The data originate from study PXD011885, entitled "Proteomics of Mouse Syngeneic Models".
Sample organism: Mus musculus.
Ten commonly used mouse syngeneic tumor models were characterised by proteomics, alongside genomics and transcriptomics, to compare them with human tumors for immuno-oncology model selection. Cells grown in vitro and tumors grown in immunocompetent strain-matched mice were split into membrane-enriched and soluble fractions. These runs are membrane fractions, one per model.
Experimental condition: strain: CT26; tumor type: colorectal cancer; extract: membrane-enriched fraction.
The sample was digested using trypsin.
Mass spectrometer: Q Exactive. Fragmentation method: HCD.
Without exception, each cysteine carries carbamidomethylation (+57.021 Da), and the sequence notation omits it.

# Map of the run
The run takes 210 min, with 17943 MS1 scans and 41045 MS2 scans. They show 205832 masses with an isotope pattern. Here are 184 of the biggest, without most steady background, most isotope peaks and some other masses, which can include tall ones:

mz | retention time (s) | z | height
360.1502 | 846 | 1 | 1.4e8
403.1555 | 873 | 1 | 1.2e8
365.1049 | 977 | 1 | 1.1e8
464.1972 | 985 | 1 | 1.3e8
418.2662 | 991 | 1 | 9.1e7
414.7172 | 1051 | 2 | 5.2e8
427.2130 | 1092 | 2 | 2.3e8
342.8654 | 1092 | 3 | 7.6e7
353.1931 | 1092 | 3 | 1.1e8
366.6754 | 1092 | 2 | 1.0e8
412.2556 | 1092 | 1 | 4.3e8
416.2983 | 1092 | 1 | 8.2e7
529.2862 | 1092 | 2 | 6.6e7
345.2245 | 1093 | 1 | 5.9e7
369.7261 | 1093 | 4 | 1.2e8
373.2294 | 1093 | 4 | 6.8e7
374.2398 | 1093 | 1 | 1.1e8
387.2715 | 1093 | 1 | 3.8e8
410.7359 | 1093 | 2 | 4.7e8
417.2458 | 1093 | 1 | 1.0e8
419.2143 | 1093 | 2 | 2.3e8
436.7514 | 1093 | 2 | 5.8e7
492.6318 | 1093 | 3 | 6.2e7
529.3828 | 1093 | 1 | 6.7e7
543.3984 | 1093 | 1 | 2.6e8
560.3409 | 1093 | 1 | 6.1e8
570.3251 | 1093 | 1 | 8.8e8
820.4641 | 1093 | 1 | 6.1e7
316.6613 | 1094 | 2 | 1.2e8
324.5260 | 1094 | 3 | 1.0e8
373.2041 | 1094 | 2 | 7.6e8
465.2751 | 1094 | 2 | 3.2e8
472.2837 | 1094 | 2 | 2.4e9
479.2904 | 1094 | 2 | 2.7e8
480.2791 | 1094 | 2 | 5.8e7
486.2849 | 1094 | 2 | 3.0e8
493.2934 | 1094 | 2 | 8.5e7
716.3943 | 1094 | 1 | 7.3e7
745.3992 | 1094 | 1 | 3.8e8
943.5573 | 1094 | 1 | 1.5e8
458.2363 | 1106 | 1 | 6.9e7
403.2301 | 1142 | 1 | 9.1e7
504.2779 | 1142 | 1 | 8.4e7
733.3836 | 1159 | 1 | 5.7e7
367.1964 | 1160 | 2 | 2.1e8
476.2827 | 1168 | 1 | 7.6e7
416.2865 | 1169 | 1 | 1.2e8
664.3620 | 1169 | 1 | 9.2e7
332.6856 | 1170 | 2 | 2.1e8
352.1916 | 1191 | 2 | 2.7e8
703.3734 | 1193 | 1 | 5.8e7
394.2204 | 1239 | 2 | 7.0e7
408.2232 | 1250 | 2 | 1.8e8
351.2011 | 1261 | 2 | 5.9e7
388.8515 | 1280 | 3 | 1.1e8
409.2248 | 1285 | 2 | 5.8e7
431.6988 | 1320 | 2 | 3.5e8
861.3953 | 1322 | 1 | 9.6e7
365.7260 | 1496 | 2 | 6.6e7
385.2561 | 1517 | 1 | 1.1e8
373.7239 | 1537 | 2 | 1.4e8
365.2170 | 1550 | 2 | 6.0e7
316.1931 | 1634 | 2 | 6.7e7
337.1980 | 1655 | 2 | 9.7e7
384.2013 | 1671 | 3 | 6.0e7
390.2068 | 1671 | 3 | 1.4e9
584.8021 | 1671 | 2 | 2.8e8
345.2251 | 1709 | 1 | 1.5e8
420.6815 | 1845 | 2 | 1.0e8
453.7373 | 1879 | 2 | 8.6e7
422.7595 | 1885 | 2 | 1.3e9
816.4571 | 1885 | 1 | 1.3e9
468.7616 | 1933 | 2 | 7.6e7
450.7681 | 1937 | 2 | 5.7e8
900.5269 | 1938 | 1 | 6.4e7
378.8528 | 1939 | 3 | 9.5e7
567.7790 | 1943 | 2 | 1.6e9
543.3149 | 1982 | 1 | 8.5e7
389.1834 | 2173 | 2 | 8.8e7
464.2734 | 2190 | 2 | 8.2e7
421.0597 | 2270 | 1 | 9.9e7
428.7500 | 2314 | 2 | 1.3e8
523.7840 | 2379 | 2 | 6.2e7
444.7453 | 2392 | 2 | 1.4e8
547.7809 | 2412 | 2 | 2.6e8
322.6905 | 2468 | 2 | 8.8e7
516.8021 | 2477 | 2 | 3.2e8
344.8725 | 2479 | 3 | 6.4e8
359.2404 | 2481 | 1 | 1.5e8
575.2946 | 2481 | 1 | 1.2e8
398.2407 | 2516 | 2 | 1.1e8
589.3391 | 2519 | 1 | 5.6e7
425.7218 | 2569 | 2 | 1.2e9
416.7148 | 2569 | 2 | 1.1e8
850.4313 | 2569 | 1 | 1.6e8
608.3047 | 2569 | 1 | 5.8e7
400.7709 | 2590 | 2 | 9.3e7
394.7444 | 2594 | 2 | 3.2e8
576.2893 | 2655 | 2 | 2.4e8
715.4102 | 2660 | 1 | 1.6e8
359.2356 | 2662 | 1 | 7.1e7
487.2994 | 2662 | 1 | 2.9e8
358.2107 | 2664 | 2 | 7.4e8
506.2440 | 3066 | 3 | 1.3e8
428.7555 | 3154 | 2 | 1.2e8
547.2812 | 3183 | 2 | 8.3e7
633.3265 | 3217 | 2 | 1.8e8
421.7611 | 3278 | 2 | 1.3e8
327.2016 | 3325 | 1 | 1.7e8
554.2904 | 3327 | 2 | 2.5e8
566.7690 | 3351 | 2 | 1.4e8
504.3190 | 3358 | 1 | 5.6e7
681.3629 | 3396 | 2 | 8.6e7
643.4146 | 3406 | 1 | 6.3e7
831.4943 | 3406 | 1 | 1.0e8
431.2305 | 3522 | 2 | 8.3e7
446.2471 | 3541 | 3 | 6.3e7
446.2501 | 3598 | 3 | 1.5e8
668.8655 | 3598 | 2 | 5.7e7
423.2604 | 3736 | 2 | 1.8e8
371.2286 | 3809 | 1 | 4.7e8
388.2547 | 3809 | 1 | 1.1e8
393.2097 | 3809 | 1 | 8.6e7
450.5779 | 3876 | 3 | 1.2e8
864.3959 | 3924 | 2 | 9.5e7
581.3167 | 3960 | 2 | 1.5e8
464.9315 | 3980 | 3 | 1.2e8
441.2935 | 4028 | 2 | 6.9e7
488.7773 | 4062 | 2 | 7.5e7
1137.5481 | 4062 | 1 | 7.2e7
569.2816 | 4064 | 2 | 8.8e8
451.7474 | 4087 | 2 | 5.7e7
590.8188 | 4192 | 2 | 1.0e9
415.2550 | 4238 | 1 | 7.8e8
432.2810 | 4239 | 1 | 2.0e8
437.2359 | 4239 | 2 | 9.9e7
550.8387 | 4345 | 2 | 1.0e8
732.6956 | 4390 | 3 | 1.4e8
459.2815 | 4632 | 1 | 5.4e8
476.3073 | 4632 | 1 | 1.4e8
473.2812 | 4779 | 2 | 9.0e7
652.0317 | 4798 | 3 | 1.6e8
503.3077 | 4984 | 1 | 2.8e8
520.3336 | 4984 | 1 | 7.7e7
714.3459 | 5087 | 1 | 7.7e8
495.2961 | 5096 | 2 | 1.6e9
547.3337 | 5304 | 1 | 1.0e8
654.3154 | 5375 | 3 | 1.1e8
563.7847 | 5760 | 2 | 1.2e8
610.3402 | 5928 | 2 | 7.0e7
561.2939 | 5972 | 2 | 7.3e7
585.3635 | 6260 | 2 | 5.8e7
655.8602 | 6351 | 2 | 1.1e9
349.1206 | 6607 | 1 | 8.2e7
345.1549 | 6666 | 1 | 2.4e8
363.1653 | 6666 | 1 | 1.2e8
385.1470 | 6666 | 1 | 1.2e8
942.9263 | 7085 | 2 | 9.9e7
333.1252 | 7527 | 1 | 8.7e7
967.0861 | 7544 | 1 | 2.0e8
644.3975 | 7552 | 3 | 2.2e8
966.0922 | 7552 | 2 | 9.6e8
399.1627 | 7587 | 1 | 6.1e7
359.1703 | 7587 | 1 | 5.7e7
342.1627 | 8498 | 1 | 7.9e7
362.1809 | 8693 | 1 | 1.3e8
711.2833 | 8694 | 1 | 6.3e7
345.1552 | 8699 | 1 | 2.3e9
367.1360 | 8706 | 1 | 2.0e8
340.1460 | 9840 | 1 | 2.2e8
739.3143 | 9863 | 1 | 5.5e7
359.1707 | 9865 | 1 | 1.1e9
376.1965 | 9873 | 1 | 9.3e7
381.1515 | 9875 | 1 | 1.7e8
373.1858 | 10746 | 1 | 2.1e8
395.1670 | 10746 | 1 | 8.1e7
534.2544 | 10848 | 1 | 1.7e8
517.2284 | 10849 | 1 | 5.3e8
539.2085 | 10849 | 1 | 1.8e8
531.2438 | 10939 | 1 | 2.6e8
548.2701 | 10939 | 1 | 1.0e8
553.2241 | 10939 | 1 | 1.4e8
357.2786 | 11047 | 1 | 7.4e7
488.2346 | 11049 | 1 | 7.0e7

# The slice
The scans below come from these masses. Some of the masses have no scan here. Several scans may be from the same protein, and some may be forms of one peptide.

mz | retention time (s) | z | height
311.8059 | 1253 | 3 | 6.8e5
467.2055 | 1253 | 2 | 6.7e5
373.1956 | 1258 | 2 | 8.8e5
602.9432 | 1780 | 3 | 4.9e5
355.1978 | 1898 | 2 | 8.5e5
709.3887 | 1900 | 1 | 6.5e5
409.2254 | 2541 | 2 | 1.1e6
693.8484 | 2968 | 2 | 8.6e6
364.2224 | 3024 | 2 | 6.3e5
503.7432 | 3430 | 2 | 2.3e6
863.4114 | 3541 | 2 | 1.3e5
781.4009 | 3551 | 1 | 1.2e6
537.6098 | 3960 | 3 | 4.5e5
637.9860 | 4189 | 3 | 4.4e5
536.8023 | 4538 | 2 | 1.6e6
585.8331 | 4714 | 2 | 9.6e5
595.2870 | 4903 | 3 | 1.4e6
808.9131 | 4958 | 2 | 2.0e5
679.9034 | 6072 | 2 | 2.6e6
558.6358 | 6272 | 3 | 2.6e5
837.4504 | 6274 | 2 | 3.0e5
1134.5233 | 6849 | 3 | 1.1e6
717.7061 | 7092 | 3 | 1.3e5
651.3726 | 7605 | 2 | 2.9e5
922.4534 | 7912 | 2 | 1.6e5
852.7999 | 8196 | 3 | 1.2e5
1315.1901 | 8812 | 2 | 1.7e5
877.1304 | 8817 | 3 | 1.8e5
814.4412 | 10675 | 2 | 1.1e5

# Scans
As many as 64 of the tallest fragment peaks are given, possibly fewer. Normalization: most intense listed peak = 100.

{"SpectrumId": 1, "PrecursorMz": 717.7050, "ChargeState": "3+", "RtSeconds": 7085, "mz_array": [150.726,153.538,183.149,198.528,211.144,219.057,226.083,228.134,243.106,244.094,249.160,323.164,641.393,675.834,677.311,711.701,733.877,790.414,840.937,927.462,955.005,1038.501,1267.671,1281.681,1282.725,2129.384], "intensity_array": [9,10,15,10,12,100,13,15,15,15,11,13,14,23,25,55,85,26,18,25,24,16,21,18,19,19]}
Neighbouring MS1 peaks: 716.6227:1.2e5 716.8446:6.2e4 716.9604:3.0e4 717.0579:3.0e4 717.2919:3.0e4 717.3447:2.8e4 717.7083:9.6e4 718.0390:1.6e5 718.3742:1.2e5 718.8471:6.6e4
Proposed peptides:
1) QNLDTIVQAIQHIEGTQDK, probability 0.90
Protein: Activator protein 4 (Tfap4, Q9JIZ5)
Ions assigned:
| m/z | ion |
|---|---|
| 677.311 | y6 |
| 927.462 | y8 |
| 733.877 | y13++ |
| 790.414 | y14++ |
| 840.937 | y15++ |
| 955.005 | y17++ |
| 243.106 | b2 |
| 1038.501 | y9-NH3 |
| 675.834 | y12-NH3++ |
| 226.083 | b2-NH3 |
| 711.701 | precursor-H2O+++ |
| 228.134 | int(NL) |

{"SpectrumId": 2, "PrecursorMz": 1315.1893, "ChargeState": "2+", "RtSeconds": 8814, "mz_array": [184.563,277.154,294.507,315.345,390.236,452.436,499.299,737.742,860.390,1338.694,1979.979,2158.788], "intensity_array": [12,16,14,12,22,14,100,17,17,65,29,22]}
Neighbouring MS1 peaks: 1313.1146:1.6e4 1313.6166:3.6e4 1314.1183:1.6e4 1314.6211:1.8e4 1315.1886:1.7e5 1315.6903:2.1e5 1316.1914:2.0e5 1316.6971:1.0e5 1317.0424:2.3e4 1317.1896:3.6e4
Proposed peptides:
1) LYILFPLDCGVPDNLSVVDPNIR, probability 0.60
2) other, probability 0.40
Protein: Stimulator of interferon genes protein (Sting1, Q3TBT3), if the peptide is right
Ions assigned:
| m/z | ion |
|---|---|
| 499.299 | y4 |
| 1338.694 | y12 |
| 1979.979 | y18 |
| 277.154 | b2 |
| 390.236 | b3 |

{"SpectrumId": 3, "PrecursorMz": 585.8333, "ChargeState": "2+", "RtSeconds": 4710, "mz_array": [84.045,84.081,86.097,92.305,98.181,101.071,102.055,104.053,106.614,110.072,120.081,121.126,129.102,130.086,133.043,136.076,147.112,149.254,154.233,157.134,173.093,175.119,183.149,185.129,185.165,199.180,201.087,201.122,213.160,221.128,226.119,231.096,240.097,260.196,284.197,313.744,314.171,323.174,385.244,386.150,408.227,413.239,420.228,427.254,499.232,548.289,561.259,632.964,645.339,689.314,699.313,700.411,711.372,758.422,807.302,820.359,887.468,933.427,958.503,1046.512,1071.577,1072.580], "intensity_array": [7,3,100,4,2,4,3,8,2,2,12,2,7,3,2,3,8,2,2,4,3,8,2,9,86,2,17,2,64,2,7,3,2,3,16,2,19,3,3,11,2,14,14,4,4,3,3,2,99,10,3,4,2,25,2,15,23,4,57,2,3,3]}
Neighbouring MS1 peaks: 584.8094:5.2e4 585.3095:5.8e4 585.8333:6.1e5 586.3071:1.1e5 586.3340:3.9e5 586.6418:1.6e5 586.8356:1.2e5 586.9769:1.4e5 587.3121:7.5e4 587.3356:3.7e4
Proposed peptides:
1) VLAELPQCLK, probability 0.99
Protein: Ras-related protein Rab-34 (Rab34, Q64008)
Ions assigned:
| m/z | ion |
|---|---|
| 147.112 | y1 |
| 260.196 | y2 |
| 420.228 | y3 |
| 548.289 | y4 |
| 645.339 | y5 |
| 323.174 | y5++ |
| 758.422 | y6 |
| 887.468 | y7 |
| 958.503 | y8 |
| 1071.577 | y9 |
| 213.160 | b2 |
| 284.197 | b3 |
| 413.239 | b4 |
| 129.102 | y1-H2O |
| 130.086 | y1-NH3 |
| 185.165 | a2 |
| 385.244 | a4 |
| 157.134 | int(LA-CO) |
| 173.093 | int(AE-CO) |
| 185.129 | int(LA) |
| 201.087 | int(AE) |
| 226.119 | int(PQ) |
| 314.171 | int(LAE) |
| 386.150 | int(PQC) |
| 427.254 | int(LAEL) |
| 499.232 | int(LPQC) |
| 84.045 | immonium E-H2O |
| 84.081 | immonium K-NH3 |
| 86.097 | immonium L/I |
| 101.071 | immonium Q |
| 102.055 | immonium E |
| 133.043 | immonium C(cam) |
| 1072.580 | y9 M+1 |

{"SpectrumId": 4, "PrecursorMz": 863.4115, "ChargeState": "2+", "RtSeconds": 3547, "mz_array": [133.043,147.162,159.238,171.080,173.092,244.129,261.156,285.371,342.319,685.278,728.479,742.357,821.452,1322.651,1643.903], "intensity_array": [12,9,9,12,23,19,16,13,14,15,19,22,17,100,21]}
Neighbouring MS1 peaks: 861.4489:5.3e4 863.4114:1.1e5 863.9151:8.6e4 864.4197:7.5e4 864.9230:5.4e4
Proposed peptides:
1) TAACPNSSEVLYTNAK, probability 0.60
2) other, probability 0.40
Protein: Nesprin-2 (Syne2, Q6ZWQ0), if the peptide is right
Ions assigned:
| m/z | ion |
|---|---|
| 1322.651 | y12 |
| 173.092 | b2 |
| 244.129 | b3 |
| 133.043 | immonium C(cam) |

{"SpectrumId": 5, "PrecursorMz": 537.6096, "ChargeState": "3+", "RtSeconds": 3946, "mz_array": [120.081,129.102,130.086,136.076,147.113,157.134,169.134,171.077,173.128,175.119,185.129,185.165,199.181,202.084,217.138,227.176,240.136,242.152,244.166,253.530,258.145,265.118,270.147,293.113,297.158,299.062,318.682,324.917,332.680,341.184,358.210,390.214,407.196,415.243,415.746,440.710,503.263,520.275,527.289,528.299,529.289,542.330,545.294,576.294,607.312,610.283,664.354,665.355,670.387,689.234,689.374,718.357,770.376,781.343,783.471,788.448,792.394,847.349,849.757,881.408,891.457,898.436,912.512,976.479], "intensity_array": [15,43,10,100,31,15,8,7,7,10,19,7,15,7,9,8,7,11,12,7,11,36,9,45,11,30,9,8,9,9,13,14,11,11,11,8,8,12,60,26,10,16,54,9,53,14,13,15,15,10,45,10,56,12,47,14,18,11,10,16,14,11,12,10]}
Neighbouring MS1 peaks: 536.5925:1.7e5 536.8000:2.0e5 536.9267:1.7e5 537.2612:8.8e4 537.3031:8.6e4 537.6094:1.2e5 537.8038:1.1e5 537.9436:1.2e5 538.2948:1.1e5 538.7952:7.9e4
Proposed peptides:
1) KDLSTPAQYSLMEK, probability 0.99
Protein: Ras-related protein Rab-34 (Rab34, Q64008)
Ions assigned:
| m/z | ion |
|---|---|
| 147.113 | y1 |
| 407.196 | y3 |
| 520.275 | y4 |
| 607.312 | y5 |
| 770.376 | y6 |
| 898.436 | y7 |
| 545.294 | b5 |
| 129.102 | y1-H2O |
| 130.086 | y1-NH3 |
| 258.145 | y2-H2O |
| 881.408 | y7-NH3 |
| 270.147 | int(TPA) |
| 297.158 | int(PAQ) |
| 136.076 | immonium Y |
Further peaks fit a co-eluting peptide: YELQLANPK (2+), giving y2 244.166, b2 293.113, y3 358.210, y5 542.330, y6 670.387, y7 783.471, y8 912.512

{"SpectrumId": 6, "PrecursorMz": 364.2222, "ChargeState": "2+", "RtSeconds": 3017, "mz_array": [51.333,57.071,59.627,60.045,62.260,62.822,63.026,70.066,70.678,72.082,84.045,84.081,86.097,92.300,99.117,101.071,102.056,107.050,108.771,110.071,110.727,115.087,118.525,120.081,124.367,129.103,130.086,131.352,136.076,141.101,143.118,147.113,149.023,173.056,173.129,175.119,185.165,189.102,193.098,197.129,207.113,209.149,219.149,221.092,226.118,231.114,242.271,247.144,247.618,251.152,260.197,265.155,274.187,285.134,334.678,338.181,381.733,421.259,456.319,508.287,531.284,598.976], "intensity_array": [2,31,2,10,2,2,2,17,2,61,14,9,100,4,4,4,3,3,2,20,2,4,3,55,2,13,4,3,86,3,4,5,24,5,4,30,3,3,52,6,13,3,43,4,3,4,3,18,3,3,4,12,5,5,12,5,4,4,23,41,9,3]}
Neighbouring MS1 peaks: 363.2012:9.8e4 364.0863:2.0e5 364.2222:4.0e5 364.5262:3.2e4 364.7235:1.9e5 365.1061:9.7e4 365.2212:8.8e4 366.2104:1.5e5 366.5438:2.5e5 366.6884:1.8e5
Proposed peptides:
1) DGVPVIK, probability 0.40
2) other, probability 0.60
Protein: Ragulator complex protein LAMTOR3 (Lamtor3, O88653), if the peptide is right
Ions assigned:
| m/z | ion |
|---|---|
| 147.113 | y1 |
| 260.197 | y2 |
| 456.319 | y4 |
| 173.056 | b2 |
| 129.103 | y1-H2O |
| 130.086 | y1-NH3 |
| 70.066 | immonium P |
| 72.082 | immonium V |
| 84.081 | immonium K-NH3 |
| 86.097 | immonium L/I |

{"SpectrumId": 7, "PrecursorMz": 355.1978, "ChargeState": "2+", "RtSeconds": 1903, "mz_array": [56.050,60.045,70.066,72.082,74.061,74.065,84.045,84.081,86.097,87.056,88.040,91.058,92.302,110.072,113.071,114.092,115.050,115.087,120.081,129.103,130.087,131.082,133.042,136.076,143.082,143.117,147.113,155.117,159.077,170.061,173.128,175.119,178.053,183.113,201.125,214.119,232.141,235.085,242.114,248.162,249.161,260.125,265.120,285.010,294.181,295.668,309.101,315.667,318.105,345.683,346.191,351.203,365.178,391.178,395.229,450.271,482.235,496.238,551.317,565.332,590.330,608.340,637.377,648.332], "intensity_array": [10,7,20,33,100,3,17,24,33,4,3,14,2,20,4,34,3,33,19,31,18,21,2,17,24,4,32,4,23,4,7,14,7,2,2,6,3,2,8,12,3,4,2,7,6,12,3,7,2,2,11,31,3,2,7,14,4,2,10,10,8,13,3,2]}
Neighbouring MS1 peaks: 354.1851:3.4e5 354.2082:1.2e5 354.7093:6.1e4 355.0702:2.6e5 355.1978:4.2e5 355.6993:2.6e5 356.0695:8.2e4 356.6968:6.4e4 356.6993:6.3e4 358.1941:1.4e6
Proposed peptides:
1) TGTVGFK, probability 0.99
Protein: Ras-related protein Rab-34 (Rab34, Q64008)
Ions assigned:
| m/z | ion |
|---|---|
| 147.113 | y1 |
| 294.181 | y2 |
| 351.203 | y3 |
| 450.271 | y4 |
| 551.317 | y5 |
| 608.340 | y6 |
| 159.077 | b2 |
| 260.125 | b3 |
| 129.103 | y1-H2O |
| 130.087 | y1-NH3 |
| 590.330 | y6-H2O |
| 295.668 | y6-H2O++ |
| 242.114 | b3-H2O |
| 74.061 | a1 |
| 131.082 | a2 |
| 346.191 | precursor-H2O++ |
| 173.128 | int(TV-CO) |
| 183.113 | int(TV-H2O) |
| 201.125 | int(TV) |
| 72.082 | immonium V |
| 84.081 | immonium K-NH3 |
| 120.081 | immonium F |

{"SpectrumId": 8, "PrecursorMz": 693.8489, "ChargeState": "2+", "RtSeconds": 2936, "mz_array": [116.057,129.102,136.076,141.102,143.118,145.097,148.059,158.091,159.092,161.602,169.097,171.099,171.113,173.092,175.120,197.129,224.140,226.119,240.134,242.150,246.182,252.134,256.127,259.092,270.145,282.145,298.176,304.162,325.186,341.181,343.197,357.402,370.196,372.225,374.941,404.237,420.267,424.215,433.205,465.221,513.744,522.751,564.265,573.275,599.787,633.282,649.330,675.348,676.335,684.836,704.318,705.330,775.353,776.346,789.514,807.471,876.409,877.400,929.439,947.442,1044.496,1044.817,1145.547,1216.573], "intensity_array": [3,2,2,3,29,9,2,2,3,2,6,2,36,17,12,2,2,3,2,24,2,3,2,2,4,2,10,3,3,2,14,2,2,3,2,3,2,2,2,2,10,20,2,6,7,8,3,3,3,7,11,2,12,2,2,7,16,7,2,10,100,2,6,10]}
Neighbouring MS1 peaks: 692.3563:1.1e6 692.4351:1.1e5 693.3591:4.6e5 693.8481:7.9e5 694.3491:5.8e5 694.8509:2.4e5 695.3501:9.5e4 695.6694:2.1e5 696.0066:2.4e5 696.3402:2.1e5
Proposed peptides:
1) LQTRAMNPGGGER, probability 0.75
2) other, probability 0.25
Protein: Mitochondrial protein C2orf69 homolog (Q9D9H8), if the peptide is right
Ions assigned:
| m/z | ion |
|---|---|
| 175.120 | y1 |
| 304.162 | y2 |
| 1044.496 | y10 |
| 522.751 | y10++ |
| 1145.547 | y11 |
| 573.275 | y11++ |
| 242.150 | b2 |
| 343.197 | b3 |
| 158.091 | y1-NH3 |
| 513.744 | y10-H2O++ |
| 564.265 | y11-H2O++ |
| 224.140 | b2-H2O |
| 325.186 | b3-H2O |
| 684.836 | precursor-H2O++ |

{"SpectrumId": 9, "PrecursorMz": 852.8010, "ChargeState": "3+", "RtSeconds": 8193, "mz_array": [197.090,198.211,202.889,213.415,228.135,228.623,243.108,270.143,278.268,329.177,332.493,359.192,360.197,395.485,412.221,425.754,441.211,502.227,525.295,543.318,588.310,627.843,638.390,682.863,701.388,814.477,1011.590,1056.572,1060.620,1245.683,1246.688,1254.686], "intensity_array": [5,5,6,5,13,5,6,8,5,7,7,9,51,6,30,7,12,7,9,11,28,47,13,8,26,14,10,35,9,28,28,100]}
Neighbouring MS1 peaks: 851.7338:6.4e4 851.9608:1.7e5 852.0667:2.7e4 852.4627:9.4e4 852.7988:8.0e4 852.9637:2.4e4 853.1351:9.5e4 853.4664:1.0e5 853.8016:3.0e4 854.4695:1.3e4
Proposed peptides:
1) STVAALLQNLYQPTGGQLLLDGQR, probability 0.90
Protein: a variant or close relative of Antigen peptide transporter 1 (Tap1, P21958)
Ions assigned:
| m/z | ion |
|---|---|
| 360.197 | y3 |
| 588.310 | y5 |
| 701.388 | y6 |
| 814.477 | y7 |
| 1056.572 | y10 |
| 1254.686 | y12 |
| 627.843 | y12++ |
| 359.192 | b4 |
| 543.318 | b6 |
| 1011.590 | b10 |
| 682.863 | y13-H2O++ |
| 270.143 | b3-H2O |
| 412.221 | b5-H2O |
| 525.295 | b6-H2O |
| 638.390 | b7-H2O |
| 228.135 | int(NL) |
| 243.108 | int(QN) |
| 441.211 | int(PTGGQ) |

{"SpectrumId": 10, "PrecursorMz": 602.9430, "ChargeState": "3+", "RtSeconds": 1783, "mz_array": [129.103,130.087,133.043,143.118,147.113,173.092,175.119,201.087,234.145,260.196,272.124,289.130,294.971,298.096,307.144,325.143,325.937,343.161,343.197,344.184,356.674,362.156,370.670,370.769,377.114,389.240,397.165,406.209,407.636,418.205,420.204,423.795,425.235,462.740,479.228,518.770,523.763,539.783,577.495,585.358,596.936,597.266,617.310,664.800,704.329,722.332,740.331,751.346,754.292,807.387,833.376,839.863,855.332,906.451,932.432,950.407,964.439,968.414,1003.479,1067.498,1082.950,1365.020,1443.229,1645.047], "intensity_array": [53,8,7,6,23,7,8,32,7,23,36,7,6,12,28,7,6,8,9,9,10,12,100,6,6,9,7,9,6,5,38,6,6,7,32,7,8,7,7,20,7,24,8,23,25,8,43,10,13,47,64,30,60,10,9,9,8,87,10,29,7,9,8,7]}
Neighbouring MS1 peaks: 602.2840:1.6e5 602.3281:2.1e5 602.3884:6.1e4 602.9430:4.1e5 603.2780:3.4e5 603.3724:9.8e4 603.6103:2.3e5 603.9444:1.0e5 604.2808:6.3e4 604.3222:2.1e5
Proposed peptides:
1) KGSGGSEHVLTCDTACK, probability 0.99
Protein: Transmembrane protein 214 (Tmem214, Q8BM55)
Ions assigned:
| m/z | ion |
|---|---|
| 147.113 | y1 |
| 307.144 | y2 |
| 479.228 | y4 |
| 754.292 | y6 |
| 855.332 | y7 |
| 968.414 | y8 |
| 839.863 | y16++ |
| 740.331 | b8 |
| 370.670 | b8++ |
| 420.204 | b9++ |
| 664.800 | b13++ |
| 129.103 | y1-H2O |
| 130.087 | y1-NH3 |
| 289.130 | y2-H2O |
| 950.407 | y8-H2O |
| 362.156 | b8-NH3++ |
| 596.936 | precursor-H2O+++ |
| 597.266 | precursor-NH3+++ |
| 173.092 | int(TA) |
| 377.114 | int(TCD) |
| 133.043 | immonium C(cam) |
Further peaks fit a co-eluting peptide: AEAVESAQAGDR (2+), giving y1 175.119, b2 201.087, b3 272.124, y4 418.205, y7 704.329, y8 833.376, y10 1003.479

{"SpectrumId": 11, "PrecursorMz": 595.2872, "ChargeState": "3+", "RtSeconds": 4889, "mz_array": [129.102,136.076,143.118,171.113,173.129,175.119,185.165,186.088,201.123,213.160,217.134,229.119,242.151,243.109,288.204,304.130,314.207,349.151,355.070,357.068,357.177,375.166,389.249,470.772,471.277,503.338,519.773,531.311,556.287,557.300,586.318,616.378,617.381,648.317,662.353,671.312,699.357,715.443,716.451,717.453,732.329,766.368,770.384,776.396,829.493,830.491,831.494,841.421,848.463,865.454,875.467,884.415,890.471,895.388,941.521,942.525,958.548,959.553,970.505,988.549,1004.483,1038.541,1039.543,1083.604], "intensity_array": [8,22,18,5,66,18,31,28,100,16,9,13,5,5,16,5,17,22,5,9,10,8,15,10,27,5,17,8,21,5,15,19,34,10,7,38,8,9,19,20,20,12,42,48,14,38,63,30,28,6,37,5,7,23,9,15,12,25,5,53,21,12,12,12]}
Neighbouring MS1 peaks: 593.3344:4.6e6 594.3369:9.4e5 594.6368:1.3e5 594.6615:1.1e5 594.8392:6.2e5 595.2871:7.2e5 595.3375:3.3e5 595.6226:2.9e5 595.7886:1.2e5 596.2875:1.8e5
Proposed peptides:
1) VIQCFIQYGNEEQR, probability 0.90
Protein: Pumilio homolog 3 (Pum3, Q8BKS9)
Ions assigned:
| m/z | ion |
|---|---|
| 175.119 | y1 |
| 732.329 | y6 |
| 895.388 | y7 |
| 213.160 | b2 |
| 648.317 | b5 |
| 185.165 | a2 |
| 136.076 | immonium Y |

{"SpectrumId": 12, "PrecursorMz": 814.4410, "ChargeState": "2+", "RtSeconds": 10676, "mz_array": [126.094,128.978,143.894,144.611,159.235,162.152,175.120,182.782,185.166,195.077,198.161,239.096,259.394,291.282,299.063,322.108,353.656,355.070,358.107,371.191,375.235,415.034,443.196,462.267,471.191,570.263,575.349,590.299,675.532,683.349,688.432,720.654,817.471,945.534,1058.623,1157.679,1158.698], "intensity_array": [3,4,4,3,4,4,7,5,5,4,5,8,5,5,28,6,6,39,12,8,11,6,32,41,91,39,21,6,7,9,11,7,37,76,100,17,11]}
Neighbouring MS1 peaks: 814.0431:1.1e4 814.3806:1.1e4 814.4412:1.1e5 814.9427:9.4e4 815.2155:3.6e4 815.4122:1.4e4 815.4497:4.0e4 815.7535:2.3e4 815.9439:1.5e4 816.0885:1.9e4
Proposed peptides: no reliable match

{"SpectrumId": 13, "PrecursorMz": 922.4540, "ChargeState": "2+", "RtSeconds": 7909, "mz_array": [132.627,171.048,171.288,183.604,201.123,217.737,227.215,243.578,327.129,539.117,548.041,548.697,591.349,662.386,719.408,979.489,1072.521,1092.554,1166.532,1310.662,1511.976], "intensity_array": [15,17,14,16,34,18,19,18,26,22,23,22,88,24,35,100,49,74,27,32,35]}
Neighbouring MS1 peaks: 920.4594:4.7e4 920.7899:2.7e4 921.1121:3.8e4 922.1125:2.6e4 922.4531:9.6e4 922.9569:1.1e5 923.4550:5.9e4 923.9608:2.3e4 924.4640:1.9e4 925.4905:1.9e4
Proposed peptides:
1) SIFGESMIEMGAPFSLK, probability 0.90
Protein: Prostaglandin G/H synthase 1 (Ptgs1, P22437)
Ions assigned:
| m/z | ion |
|---|---|
| 591.349 | y5 |
| 662.386 | y6 |
| 719.408 | y7 |
| 979.489 | y9 |
| 201.123 | b2 |

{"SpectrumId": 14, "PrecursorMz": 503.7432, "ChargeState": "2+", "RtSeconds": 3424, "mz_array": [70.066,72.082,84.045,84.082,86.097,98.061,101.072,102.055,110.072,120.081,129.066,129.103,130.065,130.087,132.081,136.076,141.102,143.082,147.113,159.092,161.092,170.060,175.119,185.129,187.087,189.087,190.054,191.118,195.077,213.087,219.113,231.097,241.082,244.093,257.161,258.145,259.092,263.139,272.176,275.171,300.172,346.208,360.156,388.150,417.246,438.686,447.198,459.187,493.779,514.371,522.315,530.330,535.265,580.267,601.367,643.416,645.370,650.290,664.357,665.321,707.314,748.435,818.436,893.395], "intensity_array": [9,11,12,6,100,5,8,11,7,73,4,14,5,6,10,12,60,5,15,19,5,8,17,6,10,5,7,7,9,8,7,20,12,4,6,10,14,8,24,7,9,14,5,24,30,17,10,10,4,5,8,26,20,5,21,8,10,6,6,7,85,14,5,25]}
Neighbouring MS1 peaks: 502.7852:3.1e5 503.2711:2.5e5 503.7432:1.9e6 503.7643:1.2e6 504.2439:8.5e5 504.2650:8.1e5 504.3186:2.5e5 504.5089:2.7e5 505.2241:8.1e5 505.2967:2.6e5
Proposed peptides:
1) IWGDCTVR, probability 0.99
Protein: Serine--tRNA ligase, cytoplasmic (Sars1, P26638)
Ions assigned:
| m/z | ion |
|---|---|
| 175.119 | y1 |
| 535.265 | y4 |
| 650.290 | y5 |
| 707.314 | y6 |
| 893.395 | y7 |
| 447.198 | y7++ |
| 300.172 | b2 |
| 257.161 | y2-NH3 |
| 438.686 | y7-NH3++ |
| 272.176 | a2 |
| 72.082 | immonium V |
| 86.097 | immonium L/I |
| 159.092 | immonium W |

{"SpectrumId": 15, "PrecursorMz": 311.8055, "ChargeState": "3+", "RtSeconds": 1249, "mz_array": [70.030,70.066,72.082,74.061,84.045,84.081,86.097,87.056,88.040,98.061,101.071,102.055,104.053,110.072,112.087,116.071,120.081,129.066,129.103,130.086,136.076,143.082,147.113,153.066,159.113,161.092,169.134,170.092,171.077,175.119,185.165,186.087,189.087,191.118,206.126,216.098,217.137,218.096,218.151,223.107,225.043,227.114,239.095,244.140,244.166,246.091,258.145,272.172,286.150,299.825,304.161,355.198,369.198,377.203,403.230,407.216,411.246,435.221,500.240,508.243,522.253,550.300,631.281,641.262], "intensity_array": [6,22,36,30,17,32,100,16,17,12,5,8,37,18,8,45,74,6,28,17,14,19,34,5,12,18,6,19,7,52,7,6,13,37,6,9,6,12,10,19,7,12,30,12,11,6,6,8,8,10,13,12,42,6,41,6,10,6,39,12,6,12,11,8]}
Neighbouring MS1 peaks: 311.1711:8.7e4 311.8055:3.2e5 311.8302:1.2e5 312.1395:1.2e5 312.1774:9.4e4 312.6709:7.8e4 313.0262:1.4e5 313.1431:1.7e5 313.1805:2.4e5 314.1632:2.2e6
Proposed peptides:
1) STNMMGHR, probability 0.99
Protein: Translocation protein SEC62 (Sec62, Q8BU14)
Ions assigned:
| m/z | ion |
|---|---|
| 175.119 | y1 |
| 369.198 | y3 |
| 500.240 | y4 |
| 631.281 | y5 |
| 189.087 | b2 |
| 171.077 | b2-H2O |
| 161.092 | a2 |
| 74.061 | immonium T |
| 87.056 | immonium N |
| 104.053 | immonium M |
| 110.072 | immonium H |
| 112.087 | immonium R-NH3 |

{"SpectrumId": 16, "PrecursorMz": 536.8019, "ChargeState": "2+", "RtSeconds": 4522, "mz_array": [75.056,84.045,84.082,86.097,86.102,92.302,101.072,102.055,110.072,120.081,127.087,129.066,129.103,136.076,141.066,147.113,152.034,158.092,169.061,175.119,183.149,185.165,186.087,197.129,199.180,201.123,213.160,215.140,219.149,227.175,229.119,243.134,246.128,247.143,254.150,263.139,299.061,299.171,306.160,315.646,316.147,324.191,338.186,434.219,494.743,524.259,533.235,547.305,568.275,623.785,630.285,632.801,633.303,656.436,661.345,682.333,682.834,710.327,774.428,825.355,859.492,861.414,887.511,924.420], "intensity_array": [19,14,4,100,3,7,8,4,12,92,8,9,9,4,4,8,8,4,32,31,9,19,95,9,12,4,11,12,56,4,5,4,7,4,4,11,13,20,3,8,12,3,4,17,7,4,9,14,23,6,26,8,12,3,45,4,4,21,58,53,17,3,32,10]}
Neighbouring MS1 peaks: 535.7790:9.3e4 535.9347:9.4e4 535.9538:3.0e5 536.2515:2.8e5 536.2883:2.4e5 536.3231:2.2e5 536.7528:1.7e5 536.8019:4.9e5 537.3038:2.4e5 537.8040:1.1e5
Proposed peptides:
1) GQILNIQMR, probability 0.99
Protein: Lupus La protein homolog (Ssb, P32067)
Ions assigned:
| m/z | ion |
|---|---|
| 175.119 | y1 |
| 306.160 | y2 |
| 434.219 | y3 |
| 547.305 | y4 |
| 661.345 | y5 |
| 774.428 | y6 |
| 887.511 | y7 |
| 186.087 | b2 |
| 299.171 | b3 |
| 169.061 | b2-NH3 |
| 158.092 | a2 |
| 199.180 | int(IL-CO) |
| 227.175 | int(IL) |
| 84.045 | immonium Q-NH3 |
| 86.097 | immonium L/I |
| 101.072 | immonium Q |
Further peaks fit a co-eluting peptide: FVDGEWYR (2+), giving b2 247.143, y3 524.259, y5 710.327, y6 825.355, y7 924.420

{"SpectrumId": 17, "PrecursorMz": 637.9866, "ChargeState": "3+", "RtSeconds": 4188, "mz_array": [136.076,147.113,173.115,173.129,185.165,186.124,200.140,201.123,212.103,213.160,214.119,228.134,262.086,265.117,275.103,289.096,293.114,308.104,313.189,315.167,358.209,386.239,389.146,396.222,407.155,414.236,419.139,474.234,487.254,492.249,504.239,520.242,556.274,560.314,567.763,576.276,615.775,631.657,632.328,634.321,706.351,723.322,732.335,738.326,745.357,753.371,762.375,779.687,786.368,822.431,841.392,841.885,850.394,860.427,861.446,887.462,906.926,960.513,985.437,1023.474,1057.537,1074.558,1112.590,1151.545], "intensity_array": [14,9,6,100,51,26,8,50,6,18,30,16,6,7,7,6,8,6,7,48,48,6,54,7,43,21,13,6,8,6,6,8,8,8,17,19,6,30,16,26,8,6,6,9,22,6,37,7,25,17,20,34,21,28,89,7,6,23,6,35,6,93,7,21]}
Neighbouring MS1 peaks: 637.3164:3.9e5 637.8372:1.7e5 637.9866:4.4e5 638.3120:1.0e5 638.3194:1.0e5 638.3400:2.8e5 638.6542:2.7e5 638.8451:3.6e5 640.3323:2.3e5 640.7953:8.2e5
Against scan 11, this peptide measures about 128.10 Da heavier. Recurring here: scan 11's b2. Shifted by that mass: that scan's y6 to 860.427 (y7 here), y7 to 1023.474 (y8 here).
Proposed peptides:
1) VIQCFIQYGNEEQRK, probability 0.99
Protein: Pumilio homolog 3 (Pum3, Q8BKS9)
Ions assigned:
| m/z | ion |
|---|---|
| 147.113 | y1 |
| 560.314 | y4 |
| 860.427 | y7 |
| 1023.474 | y8 |
| 1151.545 | y9 |
| 576.276 | y9++ |
| 706.351 | y11++ |
| 786.368 | y12++ |
| 850.394 | y13++ |
| 213.160 | b2 |
| 567.763 | y9-NH3++ |
| 841.392 | y13-H2O++ |
| 841.885 | y13-NH3++ |
| 185.165 | a2 |
| 136.076 | immonium Y |
Further peaks fit a co-eluting peptide: TVNVVQFEPNK (2+), giving b2 201.123, b3 315.167, y3 358.209, b4 414.236, y4 487.254, y5 634.321, y6 762.375, y7 861.446, y8 960.513, y9 1074.558

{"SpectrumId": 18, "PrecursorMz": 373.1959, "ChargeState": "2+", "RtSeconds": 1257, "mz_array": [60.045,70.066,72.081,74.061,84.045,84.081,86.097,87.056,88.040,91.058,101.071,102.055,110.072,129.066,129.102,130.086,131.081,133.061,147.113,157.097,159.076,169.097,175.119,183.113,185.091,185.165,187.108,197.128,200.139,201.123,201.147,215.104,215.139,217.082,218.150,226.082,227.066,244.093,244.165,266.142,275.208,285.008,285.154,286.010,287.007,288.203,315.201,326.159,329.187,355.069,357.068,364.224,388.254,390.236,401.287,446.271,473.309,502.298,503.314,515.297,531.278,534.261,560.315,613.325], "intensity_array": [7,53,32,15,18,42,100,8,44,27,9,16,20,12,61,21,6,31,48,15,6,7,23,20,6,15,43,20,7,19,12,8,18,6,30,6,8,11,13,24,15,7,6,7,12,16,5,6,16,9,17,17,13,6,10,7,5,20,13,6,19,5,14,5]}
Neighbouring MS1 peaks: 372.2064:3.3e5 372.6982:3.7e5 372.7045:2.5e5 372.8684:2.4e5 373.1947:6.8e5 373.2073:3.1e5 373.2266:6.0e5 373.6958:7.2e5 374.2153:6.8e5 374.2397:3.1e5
Proposed peptides:
1) DQNGLAK, probability 0.90
Protein: Heterogeneous nuclear ribonucleoprotein A0 (Hnrnpa0, Q9CX86)
Ions assigned:
| m/z | ion |
|---|---|
| 147.113 | y1 |
| 218.150 | y2 |
| 388.254 | y4 |
| 502.298 | y5 |
| 244.093 | b2 |
| 129.102 | y1-H2O |
| 130.086 | y1-NH3 |
| 200.139 | y2-H2O |
| 201.123 | y2-NH3 |
| 613.325 | y6-NH3 |
| 226.082 | b2-H2O |
| 227.066 | b2-NH3 |
| 88.040 | a1 |
| 285.154 | int(NGL) |
| 84.045 | immonium Q-NH3 |
| 84.081 | immonium K-NH3 |
| 86.097 | immonium L/I |
| 87.056 | immonium N |
| 101.071 | immonium Q |

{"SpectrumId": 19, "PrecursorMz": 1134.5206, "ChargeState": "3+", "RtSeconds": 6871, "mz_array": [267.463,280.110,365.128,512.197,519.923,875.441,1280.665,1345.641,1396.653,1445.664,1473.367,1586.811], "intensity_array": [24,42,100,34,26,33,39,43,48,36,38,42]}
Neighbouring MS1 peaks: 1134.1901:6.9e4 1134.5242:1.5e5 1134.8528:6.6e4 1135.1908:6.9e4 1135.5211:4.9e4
Proposed peptides:
1) CFGFVTYSN[Deamidated]VEEADAAMAASPHAVDGNTVELK, probability 0.15
2) CFGFVTYSNVEEADAAMAASPHAVDGNTVELK via the M+1 peak, probability 0.15
3) CFGFVTYSNVEEADAAMAASPHAVDGN[Deamidated]TVELK, probability 0.05
4) other, probability 0.65
Protein: Heterogeneous nuclear ribonucleoprotein A0 (Hnrnpa0, Q9CX86), if the peptide is right
Ions assigned (top candidate):
| m/z | ion |
|---|---|
| 875.441 | y8 |
| 1345.641 | y26++ |
| 1445.664 | y28++ |
| 365.128 | b3 |
| 512.197 | b4 |
| 280.110 | a2 |

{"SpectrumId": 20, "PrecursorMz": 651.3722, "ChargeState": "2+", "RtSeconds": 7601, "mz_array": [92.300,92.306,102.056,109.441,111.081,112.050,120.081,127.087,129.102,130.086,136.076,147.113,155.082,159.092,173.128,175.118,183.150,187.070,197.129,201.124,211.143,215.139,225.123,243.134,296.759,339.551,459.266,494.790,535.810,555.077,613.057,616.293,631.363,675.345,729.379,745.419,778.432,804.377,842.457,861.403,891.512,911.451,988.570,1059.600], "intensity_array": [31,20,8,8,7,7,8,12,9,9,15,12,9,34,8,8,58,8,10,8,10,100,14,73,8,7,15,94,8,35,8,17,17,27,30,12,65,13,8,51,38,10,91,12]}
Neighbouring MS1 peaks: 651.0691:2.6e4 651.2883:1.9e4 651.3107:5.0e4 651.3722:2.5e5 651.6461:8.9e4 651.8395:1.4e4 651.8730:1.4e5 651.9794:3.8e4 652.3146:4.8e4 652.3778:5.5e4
Proposed peptides:
1) ELAPLFEELIK, probability 0.99
Protein: Ragulator complex protein LAMTOR3 (Lamtor3, O88653)
Ions assigned:
| m/z | ion |
|---|---|
| 147.113 | y1 |
| 631.363 | y5 |
| 778.432 | y6 |
| 891.512 | y7 |
| 988.570 | y8 |
| 494.790 | y8++ |
| 1059.600 | y9 |
| 243.134 | b2 |
| 129.102 | y1-H2O |
| 130.086 | y1-NH3 |
| 225.123 | b2-H2O |
| 911.451 | b8-H2O |
| 102.056 | a1 |
| 215.139 | a2 |
| 183.150 | int(PL-CO) |
| 211.143 | int(PL) |
| 616.293 | int(PLFEE) |
| 729.379 | int(PLFEEL) |
| 120.081 | immonium F |

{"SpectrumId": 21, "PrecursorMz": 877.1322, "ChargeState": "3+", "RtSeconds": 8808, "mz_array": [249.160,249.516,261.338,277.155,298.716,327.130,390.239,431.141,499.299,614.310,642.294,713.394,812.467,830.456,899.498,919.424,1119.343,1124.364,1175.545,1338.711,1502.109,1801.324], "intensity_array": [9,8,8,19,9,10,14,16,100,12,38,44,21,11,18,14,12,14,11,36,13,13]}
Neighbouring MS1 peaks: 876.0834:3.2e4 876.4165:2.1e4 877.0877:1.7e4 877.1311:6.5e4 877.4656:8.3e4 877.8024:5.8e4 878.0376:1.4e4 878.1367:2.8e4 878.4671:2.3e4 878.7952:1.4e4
Proposed peptides:
1) LYILFPLDCGVPDNLSVVDPNIR, probability 0.90
Protein: Stimulator of interferon genes protein (Sting1, Q3TBT3)
Ions assigned:
| m/z | ion |
|---|---|
| 499.299 | y4 |
| 713.394 | y6 |
| 812.467 | y7 |
| 899.498 | y8 |
| 1338.711 | y12 |
| 277.155 | b2 |
| 390.239 | b3 |
| 249.160 | a2 |
| 327.130 | int(PDN) |
| 642.294 | int(PLDCGV) |

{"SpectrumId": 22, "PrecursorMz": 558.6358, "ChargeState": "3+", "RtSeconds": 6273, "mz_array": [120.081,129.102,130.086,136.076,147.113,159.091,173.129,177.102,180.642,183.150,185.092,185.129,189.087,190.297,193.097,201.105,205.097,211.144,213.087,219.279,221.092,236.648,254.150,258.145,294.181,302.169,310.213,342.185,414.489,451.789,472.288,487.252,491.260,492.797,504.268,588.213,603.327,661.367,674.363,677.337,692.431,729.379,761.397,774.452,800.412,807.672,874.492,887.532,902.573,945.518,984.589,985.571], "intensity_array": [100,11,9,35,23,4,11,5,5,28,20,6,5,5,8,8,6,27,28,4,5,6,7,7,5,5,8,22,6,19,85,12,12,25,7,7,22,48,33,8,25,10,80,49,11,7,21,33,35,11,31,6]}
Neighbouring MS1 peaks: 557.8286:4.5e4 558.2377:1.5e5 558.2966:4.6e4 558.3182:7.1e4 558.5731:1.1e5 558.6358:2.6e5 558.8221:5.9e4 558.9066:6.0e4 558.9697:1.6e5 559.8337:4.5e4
Proposed peptides:
1) STQVALEALSAMPTVR, probability 0.99
Protein: Antigen peptide transporter 1 (Tap1, P21958)
Ions assigned:
| m/z | ion |
|---|---|
| 472.288 | y4 |
| 236.648 | y4++ |
| 603.327 | y5 |
| 302.169 | y5++ |
| 674.363 | y6 |
| 761.397 | y7 |
| 945.518 | y9 |
| 189.087 | b2 |
| 487.252 | b5 |
| 729.379 | b7 |
| 800.412 | b8 |

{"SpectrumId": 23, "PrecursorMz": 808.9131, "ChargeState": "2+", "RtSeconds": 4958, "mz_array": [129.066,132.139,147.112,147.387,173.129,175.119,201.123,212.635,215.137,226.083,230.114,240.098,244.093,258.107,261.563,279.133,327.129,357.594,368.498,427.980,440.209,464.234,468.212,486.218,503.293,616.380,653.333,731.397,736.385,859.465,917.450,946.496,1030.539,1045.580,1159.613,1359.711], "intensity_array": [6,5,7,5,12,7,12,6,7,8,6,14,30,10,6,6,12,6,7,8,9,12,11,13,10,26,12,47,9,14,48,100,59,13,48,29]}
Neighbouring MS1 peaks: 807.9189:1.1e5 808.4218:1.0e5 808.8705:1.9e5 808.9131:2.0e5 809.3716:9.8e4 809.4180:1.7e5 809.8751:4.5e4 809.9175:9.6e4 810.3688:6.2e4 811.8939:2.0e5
Proposed peptides:
1) EQSLNVSQDLNTIR, probability 0.90
Protein: Nesprin-2 (Syne2, Q6ZWQ0)
Ions assigned:
| m/z | ion |
|---|---|
| 175.119 | y1 |
| 503.293 | y4 |
| 616.380 | y5 |
| 731.397 | y6 |
| 859.465 | y7 |
| 946.496 | y8 |
| 1045.580 | y9 |
| 1159.613 | y10 |
| 1359.711 | y12 |
| 258.107 | b2 |
| 240.098 | b2-H2O |
| 327.129 | b3-H2O |
| 440.209 | b4-H2O |
| 653.333 | b6-H2O |
| 230.114 | a2 |
| 173.129 | int(SL-CO) |
| 201.123 | int(SL) |
| 215.137 | int(TI) |
| 244.093 | int(QD) |

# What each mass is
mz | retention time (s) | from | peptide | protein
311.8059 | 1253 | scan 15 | STNMMGHR | Sec62
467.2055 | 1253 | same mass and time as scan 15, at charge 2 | STNMMGHR | Sec62
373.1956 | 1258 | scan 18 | DQNGLAK | Hnrnpa0
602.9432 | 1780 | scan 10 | KGSGGSEHVLTCDTACK | Tmem214
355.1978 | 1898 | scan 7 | TGTVGFK | Rab34
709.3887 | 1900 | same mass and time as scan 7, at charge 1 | TGTVGFK | Rab34
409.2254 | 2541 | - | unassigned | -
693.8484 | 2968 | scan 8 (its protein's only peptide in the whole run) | LQTRAMNPGGGER (uncertain) | Mitochondrial protein C2orf69 homolog (Q9D9H8), if the peptide is right (rests on one peptide)
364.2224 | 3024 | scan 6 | DGVPVIK (only a guess) | Lamtor3, if the peptide is right
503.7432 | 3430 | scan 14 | IWGDCTVR | Sars1
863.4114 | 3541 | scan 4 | TAACPNSSEVLYTNAK (uncertain) | Syne2, if the peptide is right
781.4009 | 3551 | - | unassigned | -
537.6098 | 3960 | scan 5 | KDLSTPAQYSLMEK | Rab34
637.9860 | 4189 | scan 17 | VIQCFIQYGNEEQRK | Pum3
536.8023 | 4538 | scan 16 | GQILNIQMR | Ssb
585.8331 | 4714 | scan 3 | VLAELPQCLK | Rab34
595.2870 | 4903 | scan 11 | VIQCFIQYGNEEQR | Pum3
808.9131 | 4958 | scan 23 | EQSLNVSQDLNTIR | Syne2
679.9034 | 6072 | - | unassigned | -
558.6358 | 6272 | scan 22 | STQVALEALSAMPTVR | Tap1
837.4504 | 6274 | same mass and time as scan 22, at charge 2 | STQVALEALSAMPTVR | Tap1
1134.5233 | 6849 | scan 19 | CFGFVTYSN[Deamidated]VEEADAAMAASPHAVDGNTVELK (only a guess) | Hnrnpa0, if the peptide is right
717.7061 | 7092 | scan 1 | QNLDTIVQAIQHIEGTQDK | Tfap4
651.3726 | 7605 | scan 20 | ELAPLFEELIK | Lamtor3
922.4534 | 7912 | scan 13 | SIFGESMIEMGAPFSLK | Ptgs1
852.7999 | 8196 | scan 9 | STVAALLQNLYQPTGGQLLLDGQR | a variant or close relative of Tap1
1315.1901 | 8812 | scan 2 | LYILFPLDCGVPDNLSVVDPNIR (uncertain) | Sting1, if the peptide is right
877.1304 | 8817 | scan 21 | LYILFPLDCGVPDNLSVVDPNIR | Sting1
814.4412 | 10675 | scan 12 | unassigned | -

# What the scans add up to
- Scans 3, 5 and 7: 3 peptides of Ras-related protein Rab-34 (Rab34, Q64008). These scans cover residues 12-21, 45-51 and 168-181 of its 259 residues.
- Scans 9 and 22: 2 peptides of Antigen peptide transporter 1 (Tap1, P21958) or of its close relatives.
- Scans 11 and 17: 2 peptides of Pumilio homolog 3 (Pum3, Q8BKS9). These scans cover residues 181-195 of its 647 residues.